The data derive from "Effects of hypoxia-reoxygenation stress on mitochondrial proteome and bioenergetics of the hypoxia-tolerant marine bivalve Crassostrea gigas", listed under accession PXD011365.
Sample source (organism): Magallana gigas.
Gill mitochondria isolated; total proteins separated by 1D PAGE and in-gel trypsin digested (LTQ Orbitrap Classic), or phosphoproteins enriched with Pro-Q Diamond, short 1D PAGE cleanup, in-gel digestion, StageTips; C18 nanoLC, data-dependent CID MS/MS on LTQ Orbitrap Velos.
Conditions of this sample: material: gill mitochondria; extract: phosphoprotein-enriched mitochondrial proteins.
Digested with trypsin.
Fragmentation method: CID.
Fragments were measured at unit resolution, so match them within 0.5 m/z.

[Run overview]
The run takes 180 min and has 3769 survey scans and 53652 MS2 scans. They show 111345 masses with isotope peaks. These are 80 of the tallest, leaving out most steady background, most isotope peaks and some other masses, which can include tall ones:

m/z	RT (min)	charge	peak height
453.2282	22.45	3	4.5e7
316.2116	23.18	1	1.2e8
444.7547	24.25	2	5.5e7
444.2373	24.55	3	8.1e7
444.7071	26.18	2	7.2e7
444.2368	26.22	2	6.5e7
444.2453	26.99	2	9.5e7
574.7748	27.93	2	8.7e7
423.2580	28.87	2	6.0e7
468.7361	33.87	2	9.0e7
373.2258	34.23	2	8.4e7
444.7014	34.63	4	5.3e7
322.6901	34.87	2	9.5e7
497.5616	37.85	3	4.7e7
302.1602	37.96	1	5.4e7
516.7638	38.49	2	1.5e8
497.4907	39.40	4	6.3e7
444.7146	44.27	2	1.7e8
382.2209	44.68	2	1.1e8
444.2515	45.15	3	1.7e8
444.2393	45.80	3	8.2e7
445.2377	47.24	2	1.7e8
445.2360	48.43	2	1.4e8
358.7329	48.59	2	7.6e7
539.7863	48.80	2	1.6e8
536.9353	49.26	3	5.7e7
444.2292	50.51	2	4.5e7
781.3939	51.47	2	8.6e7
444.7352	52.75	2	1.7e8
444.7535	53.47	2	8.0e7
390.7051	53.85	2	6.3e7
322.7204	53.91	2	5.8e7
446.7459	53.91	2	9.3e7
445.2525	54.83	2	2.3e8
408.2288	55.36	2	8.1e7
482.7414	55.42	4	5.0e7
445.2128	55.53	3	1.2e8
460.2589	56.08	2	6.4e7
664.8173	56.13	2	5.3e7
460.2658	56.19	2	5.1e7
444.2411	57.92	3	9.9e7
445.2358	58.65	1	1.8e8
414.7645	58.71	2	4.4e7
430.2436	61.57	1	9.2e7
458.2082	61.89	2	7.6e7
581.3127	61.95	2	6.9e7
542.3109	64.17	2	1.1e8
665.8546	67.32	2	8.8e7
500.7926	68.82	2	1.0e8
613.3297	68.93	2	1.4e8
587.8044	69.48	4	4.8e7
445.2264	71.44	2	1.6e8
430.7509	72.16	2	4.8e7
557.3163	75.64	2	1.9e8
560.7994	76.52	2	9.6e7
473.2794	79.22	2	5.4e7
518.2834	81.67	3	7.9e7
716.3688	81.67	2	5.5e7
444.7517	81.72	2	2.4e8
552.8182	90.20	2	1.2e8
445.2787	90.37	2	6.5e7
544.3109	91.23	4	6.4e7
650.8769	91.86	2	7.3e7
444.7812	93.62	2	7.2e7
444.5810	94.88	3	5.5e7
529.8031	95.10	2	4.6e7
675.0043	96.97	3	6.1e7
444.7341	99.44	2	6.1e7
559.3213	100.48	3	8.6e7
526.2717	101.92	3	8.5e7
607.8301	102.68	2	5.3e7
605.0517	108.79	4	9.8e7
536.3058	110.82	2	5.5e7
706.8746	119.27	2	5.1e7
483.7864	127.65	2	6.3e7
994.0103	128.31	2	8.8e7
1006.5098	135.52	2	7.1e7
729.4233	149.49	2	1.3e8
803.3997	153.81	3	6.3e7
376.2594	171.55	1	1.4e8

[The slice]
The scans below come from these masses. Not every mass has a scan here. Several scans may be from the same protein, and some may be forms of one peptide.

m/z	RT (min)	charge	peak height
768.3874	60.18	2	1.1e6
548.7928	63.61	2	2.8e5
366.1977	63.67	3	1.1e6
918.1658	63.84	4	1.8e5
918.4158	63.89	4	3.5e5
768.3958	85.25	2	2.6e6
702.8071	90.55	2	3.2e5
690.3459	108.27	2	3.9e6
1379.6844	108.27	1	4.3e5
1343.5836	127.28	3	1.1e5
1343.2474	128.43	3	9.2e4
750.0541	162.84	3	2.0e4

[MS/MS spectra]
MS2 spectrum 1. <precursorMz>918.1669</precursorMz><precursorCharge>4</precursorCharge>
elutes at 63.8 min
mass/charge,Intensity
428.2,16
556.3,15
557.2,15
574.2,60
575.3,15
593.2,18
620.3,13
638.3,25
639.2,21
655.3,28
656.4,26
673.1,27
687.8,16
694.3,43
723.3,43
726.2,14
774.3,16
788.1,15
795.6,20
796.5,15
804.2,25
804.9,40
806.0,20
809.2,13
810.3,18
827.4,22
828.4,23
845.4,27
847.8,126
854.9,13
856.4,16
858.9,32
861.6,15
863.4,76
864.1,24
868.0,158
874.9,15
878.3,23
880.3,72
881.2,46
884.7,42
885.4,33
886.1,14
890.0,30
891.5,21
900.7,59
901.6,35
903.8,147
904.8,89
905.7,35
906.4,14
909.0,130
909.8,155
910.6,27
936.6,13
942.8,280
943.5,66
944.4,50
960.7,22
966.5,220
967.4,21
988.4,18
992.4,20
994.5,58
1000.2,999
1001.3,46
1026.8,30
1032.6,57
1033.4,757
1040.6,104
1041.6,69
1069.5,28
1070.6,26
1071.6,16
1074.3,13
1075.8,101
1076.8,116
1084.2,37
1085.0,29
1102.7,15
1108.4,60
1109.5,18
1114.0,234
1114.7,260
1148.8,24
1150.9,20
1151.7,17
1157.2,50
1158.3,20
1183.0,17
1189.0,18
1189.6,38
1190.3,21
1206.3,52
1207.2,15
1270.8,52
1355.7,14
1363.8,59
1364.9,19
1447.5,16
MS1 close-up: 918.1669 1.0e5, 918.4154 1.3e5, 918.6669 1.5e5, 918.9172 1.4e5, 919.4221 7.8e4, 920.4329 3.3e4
Leading candidate: DSQNEVTAVSVEDESPSQGHTQGHTETPEPVYSK, 0.99
Protein: Uncharacterized protein (A0A8W8J0S4, Magallana gigas)
What each peak is: 1000.2 y28(3+), 942.8 y26(3+) or b18-H2O(2+), 1114.0 y31(3+), 966.5 y27(3+), 909.8 y25(3+), 847.8 y23(3+), 1040.6 y19(2+), 1075.8 y30(3+) or y20-NH3(2+), 574.2 b5, 1363.8 y25(2+), 1206.3 y22(2+), 1084.2 y20(2+), 655.3 b6-H2O, 845.4 b8, 828.4 b8-NH3, 827.4 b8-H2O, 575.3 b5 iso1

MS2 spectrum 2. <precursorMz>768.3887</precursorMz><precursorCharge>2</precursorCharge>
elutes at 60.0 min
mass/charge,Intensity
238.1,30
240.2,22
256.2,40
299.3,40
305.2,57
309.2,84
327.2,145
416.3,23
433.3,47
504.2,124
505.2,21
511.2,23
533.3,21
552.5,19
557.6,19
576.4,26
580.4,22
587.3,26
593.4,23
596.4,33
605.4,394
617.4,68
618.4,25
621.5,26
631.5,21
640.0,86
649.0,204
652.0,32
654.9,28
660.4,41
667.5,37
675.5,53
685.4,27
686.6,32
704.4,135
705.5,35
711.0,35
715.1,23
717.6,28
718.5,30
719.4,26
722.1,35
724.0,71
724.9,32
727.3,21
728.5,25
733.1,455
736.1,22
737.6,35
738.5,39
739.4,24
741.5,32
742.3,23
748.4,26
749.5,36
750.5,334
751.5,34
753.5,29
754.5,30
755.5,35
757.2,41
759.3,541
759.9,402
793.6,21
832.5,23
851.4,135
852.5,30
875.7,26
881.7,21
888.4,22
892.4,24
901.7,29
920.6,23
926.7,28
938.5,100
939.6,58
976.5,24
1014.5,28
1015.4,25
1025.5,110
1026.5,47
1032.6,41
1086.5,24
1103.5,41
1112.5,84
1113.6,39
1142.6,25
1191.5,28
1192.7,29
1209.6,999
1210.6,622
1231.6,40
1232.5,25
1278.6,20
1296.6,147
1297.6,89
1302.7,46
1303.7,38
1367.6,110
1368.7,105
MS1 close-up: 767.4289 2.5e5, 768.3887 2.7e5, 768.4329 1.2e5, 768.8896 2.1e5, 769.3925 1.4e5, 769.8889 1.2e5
Leading candidate: APASPSSSFSLAQASK, 0.99
Protein: Citrate transport protein (A0A8W8JUG6, Magallana gigas)
What each peak is: 1209.6 y12, 1210.6 y12 iso1, 759.3 precursor-H2O(2+), 733.1 y15(2+), 605.4 y12(2+), 649.0 y13(2+), 1296.6 y13, 327.2 b4, 851.4 y8, 704.4 y7, 504.2 y5, 1367.6 y14, 1025.5 y10, 1368.7 y14 iso1, 938.5 y9, 1297.6 y13 iso1, 640.0 y13-H2O(2+), 309.2 b4-H2O, 1112.5 y11, 617.4 y6, 939.6 y9 iso1, 305.2 y3, 1026.5 y10 iso1, 433.3 y4, 1302.7 b14, 1103.5 b12, 1032.6 b11, 1231.6 b13, 1113.6 y11 iso1, 1303.7 b14 iso1, 705.5 y7 iso1, 852.5 y8 iso1, 1192.7 y12-NH3, 1191.5 y12-H2O, 1014.5 b11-H2O, 685.4 b8, 618.4 y6 iso1, 1232.5 b13 iso1, 920.6 y9-H2O, 511.2 b6, 832.5 b9, 416.3 y4-NH3, 240.2 b3, 505.2 y5 iso1, 1278.6 y13-H2O

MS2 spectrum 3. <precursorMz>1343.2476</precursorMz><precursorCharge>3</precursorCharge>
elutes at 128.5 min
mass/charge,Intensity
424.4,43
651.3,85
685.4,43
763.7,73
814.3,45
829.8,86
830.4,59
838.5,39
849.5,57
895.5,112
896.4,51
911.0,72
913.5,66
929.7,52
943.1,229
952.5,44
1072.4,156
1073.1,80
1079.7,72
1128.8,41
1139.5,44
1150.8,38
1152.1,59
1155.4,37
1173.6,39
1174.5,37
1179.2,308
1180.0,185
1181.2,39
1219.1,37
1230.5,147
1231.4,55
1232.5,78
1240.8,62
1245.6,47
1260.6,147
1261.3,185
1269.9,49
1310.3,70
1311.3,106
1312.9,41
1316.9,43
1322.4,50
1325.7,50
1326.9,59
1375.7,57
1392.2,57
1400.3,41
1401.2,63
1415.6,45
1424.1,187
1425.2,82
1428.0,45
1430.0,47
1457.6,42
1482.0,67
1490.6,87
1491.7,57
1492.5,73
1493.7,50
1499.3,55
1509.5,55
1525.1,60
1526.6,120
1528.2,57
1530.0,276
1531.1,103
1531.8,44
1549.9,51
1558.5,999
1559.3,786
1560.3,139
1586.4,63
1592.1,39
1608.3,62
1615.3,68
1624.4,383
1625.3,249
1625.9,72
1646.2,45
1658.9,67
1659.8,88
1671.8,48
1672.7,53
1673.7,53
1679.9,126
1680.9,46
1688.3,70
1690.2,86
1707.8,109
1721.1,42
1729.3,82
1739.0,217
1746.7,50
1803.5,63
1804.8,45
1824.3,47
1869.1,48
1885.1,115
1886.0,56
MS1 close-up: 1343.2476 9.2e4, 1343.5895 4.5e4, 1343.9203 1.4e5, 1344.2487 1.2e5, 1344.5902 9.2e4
Leading candidate: EYMETQMGPDYYYGRPYPQPAM[Oxidation]IGPYVYDMETR, 0.99
Protein: Voltage-dependent calcium channel gamma-5 subunit (CGI_10008416, K1QX73, Magallana gigas)
What each peak is: 1558.5 y26(2+) or b26(2+), 1179.2 y20(2+), 1530.0 y25(2+), 1424.1 y23(2+), 1072.4 y18(2+), 1260.6 y21(2+) or b21-H2O(2+), 1230.5 y10, 1490.6 y12, 829.8 y14(2+), 651.3 y5, 1729.3 y29-H2O(2+), 1073.1 b17(2+), 1658.9 y14, 1491.7 y12 iso1, 1231.4 y10 iso1, 1746.7 b29(2+), 814.3 y6, 1173.6 y9, 1150.8 y19(2+)

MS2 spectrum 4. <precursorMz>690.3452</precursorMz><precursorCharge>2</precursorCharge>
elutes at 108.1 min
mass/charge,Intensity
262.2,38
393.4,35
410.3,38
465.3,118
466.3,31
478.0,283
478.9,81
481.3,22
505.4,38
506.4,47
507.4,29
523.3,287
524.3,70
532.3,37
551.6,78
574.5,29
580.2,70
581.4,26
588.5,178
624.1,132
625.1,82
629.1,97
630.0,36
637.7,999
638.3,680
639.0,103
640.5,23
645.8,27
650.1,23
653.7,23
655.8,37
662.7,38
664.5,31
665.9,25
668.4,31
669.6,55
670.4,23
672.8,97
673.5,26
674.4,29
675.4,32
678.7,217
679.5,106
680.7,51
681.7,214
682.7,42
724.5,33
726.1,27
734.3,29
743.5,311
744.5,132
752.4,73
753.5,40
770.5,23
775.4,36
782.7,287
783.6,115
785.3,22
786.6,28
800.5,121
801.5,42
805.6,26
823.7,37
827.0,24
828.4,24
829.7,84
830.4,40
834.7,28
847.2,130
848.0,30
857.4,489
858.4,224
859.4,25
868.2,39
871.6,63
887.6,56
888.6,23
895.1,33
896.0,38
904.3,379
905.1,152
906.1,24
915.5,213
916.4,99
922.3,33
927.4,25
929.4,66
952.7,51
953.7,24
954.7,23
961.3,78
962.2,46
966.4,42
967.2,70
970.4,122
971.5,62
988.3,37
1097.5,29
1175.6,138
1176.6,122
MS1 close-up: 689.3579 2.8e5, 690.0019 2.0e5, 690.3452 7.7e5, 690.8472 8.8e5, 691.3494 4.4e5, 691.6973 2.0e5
Leading candidate: QLPAIGYGDPYVS, 0.99
Protein: Voltage-dependent calcium channel gamma-5 subunit (CGI_10008416, K1QX73, Magallana gigas)
What each peak is: 637.7 y6, 857.4 y8, 743.5 b7, 523.3 b5, 858.4 y8 iso1, 681.7 precursor-H2O(2+), 915.5 b9, 1175.6 b11, 744.5 b7 iso1, 1176.6 b11 iso1, 970.4 y9, 800.5 b8 or y7, 465.3 y4, 916.4 b9 iso1, 524.3 b5 iso1, 971.5 y9 iso1, 506.4 b5-NH3, 505.4 b5-H2O, 410.3 b4, 393.4 b4-NH3, 466.3 y4 iso1

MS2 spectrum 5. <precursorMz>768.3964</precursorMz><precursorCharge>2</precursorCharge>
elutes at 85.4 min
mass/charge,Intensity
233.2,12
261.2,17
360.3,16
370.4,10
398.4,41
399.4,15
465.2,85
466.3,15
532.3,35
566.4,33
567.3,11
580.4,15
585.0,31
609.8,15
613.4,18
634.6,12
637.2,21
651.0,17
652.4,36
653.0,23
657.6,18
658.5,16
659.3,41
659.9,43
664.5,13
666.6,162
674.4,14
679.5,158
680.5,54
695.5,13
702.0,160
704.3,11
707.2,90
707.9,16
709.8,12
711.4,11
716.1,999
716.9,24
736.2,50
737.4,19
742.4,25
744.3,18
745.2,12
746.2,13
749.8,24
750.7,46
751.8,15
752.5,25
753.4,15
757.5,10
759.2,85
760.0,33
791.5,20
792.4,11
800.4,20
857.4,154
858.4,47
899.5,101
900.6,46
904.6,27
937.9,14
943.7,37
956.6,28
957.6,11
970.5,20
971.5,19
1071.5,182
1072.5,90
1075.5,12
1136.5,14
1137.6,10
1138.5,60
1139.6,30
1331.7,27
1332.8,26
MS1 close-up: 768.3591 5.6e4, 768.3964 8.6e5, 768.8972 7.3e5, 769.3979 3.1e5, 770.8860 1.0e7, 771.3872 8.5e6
Compared with scan 4, the neutral mass is about 156.10 Da heavier. The peaks in common include that scan's y4, y6 and y8. Moved by the same mass: scan 4's b4 to 566.4 (b5 here), b5 to 679.5 (b6 here), b7 to 899.5 (b8 here), b9 to 1071.5 (b10 here), b11 to 1331.7 (b12 here).
Leading candidate: RQLPAIGYGDPYVS, 0.99
Protein: Voltage-dependent calcium channel gamma-5 subunit (CGI_10008416, K1QX73, Magallana gigas)
What each peak is: 716.1 b13(2+), 1071.5 b10, 666.6 b12(2+), 679.5 b6, 857.4 y8, 899.5 b8, 1072.5 b10 iso1, 465.2 y4, 759.2 precursor-H2O(2+), 1138.5 y11, 680.5 b6 iso1, 858.4 y8 iso1, 900.6 b8 iso1, 398.4 b3, 566.4 b5, 1139.6 y11 iso1, 956.6 b9, 1331.7 b12, 1332.8 b12 iso1, 637.2 y6, 399.4 b3 iso1, 466.3 y4 iso1, 567.3 b5 iso1, 957.6 b9 iso1

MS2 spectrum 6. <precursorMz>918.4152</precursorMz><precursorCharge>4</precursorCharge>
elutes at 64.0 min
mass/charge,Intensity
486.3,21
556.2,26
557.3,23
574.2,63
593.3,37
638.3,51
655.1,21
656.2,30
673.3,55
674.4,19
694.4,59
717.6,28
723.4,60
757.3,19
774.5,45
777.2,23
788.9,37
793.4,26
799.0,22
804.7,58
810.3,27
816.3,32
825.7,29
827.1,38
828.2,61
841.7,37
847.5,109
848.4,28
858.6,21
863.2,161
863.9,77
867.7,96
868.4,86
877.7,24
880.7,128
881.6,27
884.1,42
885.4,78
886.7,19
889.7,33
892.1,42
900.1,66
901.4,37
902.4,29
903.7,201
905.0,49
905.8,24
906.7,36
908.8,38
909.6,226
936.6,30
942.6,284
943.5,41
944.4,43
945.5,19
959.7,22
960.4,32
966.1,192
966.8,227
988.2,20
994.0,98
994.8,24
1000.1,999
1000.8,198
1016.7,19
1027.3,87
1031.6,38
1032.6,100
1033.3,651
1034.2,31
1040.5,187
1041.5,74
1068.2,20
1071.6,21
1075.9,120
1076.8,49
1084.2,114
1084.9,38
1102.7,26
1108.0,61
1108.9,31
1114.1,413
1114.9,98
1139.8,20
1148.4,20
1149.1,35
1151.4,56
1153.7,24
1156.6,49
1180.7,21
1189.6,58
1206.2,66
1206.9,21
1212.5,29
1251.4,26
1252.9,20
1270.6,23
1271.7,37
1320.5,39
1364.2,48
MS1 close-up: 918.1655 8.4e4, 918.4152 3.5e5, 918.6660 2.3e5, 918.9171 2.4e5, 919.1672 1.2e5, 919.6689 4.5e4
Leading candidate: DSQNEVTAVSVEDESPSQGHTQGHTETPEPVYSK at M+1, 0.85
Protein: Uncharacterized protein (A0A8W8J0S4, Magallana gigas)
What each peak is: 1000.1 y28(3+), 1033.3 y29(3+), 1114.1 y31(3+), 942.6 y26(3+), 909.6 y25(3+), 966.1 y27(3+), 880.7 y24(3+), 1084.2 y20(2+), 847.5 y23(3+), 1032.6 y9-NH3, 574.2 b5, 673.3 b6, 944.4 b9, 593.3 y5, 674.4 b6 iso1, 945.5 b9 iso1

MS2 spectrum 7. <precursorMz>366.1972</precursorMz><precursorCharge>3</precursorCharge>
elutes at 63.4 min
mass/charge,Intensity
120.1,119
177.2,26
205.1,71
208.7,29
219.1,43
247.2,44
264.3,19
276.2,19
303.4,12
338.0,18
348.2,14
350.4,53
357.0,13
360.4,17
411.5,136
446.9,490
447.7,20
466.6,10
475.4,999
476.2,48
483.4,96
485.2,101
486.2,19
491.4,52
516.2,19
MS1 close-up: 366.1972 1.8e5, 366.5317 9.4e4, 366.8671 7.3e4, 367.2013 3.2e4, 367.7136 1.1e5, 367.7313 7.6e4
Leading candidate: FGAFEELKR, 0.99
Protein: Citrate transport protein (A0A8W8JUG6, Magallana gigas)
What each peak is: 475.4 y8(2+), 446.9 y7(2+), 411.5 y6(2+), 120.1 immonium F, 205.1 b2, 208.7 y3(2+), 177.2 a2

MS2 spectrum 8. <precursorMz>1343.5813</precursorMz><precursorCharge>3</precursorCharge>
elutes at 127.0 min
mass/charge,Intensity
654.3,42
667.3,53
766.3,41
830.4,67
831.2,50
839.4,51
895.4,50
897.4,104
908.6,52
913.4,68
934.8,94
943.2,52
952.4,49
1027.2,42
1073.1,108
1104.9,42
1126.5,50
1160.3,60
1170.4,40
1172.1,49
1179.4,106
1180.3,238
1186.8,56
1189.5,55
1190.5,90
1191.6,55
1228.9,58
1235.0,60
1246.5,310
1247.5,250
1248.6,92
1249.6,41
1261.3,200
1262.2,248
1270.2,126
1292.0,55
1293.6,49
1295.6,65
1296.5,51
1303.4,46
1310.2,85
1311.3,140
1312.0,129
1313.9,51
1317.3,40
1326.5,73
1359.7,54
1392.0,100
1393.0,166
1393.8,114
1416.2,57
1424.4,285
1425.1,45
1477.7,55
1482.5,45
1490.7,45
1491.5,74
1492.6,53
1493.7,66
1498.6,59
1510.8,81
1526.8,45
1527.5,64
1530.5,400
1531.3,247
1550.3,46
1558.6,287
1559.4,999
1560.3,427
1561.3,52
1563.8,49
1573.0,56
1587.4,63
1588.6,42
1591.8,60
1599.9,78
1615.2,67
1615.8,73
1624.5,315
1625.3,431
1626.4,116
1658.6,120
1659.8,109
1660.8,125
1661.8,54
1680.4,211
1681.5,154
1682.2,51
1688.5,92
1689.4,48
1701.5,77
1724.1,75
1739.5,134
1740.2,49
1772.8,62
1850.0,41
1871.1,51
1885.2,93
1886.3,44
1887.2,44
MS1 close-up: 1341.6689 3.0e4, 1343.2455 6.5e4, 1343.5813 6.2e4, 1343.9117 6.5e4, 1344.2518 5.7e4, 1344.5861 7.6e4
Compared with scan 3, this peptide measures about 1.00 Da heavier. Recurring here: scan 3's y14, y20(2+) and y23(2+).
Leading candidate: EYMETQMGPDYYYGRPYPQ[Deamidated]PAMIGPYVYDM[Oxidation]ETR, 0.85
Protein: Voltage-dependent calcium channel gamma-5 subunit (CGI_10008416, K1QX73, Magallana gigas)
What each peak is: 1530.5 y25(2+), 1624.5 y27(2+), 1246.5 y10, 1558.6 y26(2+), 1424.4 y23(2+), 1247.5 y10 iso1, 1261.3 y21(2+) or b21-H2O(2+), 1739.5 b29(2+), 1270.2 b21(2+), 1658.6 y14, 1073.1 y18(2+) or b17(2+), 1179.4 y20(2+), 1392.0 b23(2+), 1688.5 y28(2+), 913.4 b7, 830.4 y6, 1189.5 y9, 1359.7 y11, 667.3 y5, 952.4 b8-H2O, 654.3 b5

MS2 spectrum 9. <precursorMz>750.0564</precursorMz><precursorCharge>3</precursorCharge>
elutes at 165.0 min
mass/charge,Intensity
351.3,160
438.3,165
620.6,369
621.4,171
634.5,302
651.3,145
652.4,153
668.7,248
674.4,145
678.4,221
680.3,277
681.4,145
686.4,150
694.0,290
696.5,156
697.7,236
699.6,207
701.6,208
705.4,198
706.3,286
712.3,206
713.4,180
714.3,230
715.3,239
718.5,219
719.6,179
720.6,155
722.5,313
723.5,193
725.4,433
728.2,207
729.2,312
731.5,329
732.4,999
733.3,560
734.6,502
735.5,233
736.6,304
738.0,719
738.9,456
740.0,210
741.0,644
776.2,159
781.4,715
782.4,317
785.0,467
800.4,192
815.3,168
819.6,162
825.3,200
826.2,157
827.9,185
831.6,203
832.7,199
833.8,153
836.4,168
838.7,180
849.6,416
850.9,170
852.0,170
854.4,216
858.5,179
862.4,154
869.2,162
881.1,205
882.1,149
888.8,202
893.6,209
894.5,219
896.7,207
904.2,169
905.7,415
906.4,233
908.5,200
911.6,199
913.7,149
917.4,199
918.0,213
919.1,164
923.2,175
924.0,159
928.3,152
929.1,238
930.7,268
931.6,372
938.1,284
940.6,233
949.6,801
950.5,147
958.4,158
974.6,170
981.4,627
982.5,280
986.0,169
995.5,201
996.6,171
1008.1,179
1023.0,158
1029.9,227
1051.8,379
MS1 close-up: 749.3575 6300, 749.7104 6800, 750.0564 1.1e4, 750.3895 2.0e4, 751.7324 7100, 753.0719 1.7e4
Leading candidate: AQDFHIILDDVSITELSFGK, 0.99
Protein: Prohibitin (A0A8W8K0N9, Magallana gigas)
What each peak is: 949.6 b17(2+), 781.4 y7, 981.4 y9, 734.6 b13(2+), 785.0 b14(2+), 849.6 b15(2+), 905.7 b16(2+), 1051.8 b19(2+), 782.4 y7 iso1, 634.5 b11(2+), 982.5 y9 iso1, 680.3 y6, 712.3 b6 or y13(2+), 825.3 b7 or y15(2+), 438.3 y4, 1023.0 b18(2+), 681.4 y6 iso1

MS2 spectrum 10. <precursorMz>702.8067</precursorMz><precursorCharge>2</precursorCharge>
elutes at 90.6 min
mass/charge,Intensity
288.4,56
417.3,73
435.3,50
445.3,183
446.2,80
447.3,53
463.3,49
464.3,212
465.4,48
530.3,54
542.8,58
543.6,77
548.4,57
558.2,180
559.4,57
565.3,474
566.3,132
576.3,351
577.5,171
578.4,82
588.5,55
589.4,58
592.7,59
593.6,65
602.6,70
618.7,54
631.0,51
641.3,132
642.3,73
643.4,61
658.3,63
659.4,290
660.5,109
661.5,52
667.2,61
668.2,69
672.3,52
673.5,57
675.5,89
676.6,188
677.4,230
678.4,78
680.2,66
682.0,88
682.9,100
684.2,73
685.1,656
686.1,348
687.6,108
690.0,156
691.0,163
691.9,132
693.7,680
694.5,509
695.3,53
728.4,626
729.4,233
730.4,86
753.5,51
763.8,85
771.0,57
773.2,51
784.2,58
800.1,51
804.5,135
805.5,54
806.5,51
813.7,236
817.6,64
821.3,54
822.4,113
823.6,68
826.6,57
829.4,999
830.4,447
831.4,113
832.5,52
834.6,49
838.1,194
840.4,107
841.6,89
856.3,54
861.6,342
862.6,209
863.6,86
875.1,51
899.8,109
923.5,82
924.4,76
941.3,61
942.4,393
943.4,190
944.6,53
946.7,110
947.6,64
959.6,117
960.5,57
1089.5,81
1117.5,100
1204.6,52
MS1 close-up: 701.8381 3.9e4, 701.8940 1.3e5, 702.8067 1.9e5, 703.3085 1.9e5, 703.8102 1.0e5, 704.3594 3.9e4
Leading candidate: EADFLTYTC[Carbamidomethyl]ER, 0.99
Protein: Caspase family p20 domain-containing protein (A0A8W8L071, Magallana gigas)
What each peak is: 829.4 y6, 693.7 precursor-H2O(2+), 728.4 y5, 565.3 y4, 830.4 y6 iso1, 942.4 y7, 576.3 b5, 659.4 b6-H2O, 729.4 y5 iso1, 677.4 b6, 464.3 y3, 943.4 y7 iso1, 445.3 b4-H2O, 566.3 y4 iso1, 822.4 b7-H2O, 660.5 b6-H2O iso1, 840.4 b7, 923.5 b8-H2O, 1089.5 y8, 678.4 b6 iso1, 823.6 b7-H2O iso1, 1204.6 y9, 435.3 a4, 463.3 b4, 465.4 y3 iso1

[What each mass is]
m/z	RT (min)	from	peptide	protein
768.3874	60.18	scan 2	APASPSSSFSLAQASK	Citrate transport protein (A0A8W8JUG6)
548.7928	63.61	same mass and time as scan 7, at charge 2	FGAFEELKR	Citrate transport protein (A0A8W8JUG6)
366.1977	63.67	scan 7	FGAFEELKR	Citrate transport protein (A0A8W8JUG6)
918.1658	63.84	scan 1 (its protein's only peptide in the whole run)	DSQNEVTAVSVEDESPSQGHTQGHTETPEPVYSK	Uncharacterized protein (A0A8W8J0S4) (rests on one peptide)
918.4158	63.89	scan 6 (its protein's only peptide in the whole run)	DSQNEVTAVSVEDESPSQGHTQGHTETPEPVYSK at M+1	Uncharacterized protein (A0A8W8J0S4) (rests on one peptide)
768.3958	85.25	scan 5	RQLPAIGYGDPYVS	Voltage-dependent calcium channel gamma-5 subunit (K1QX73)
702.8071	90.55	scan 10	EADFLTYTC[Carbamidomethyl]ER	Caspase family p20 domain-containing protein (A0A8W8L071)
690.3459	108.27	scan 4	QLPAIGYGDPYVS	Voltage-dependent calcium channel gamma-5 subunit (K1QX73)
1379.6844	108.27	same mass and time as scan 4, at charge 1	QLPAIGYGDPYVS	Voltage-dependent calcium channel gamma-5 subunit (K1QX73)
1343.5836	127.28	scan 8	EYMETQMGPDYYYGRPYPQ[Deamidated]PAMIGPYVYDM[Oxidation]ETR	Voltage-dependent calcium channel gamma-5 subunit (K1QX73)
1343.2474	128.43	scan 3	EYMETQMGPDYYYGRPYPQPAM[Oxidation]IGPYVYDMETR	Voltage-dependent calcium channel gamma-5 subunit (K1QX73)
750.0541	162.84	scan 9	AQDFHIILDDVSITELSFGK	Prohibitin (A0A8W8K0N9)

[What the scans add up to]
- Scans 2 and 7: 2 peptides of Citrate transport protein (A0A8W8JUG6, Magallana gigas). These scans cover residues 19-34 and 110-118 of its 318 residues.
- Scans 3, 4, 5 and 8: 3 peptides of Voltage-dependent calcium channel gamma-5 subunit (CGI_10008416, K1QX73, Magallana gigas). These scans cover residues 242-288 of its 290 residues.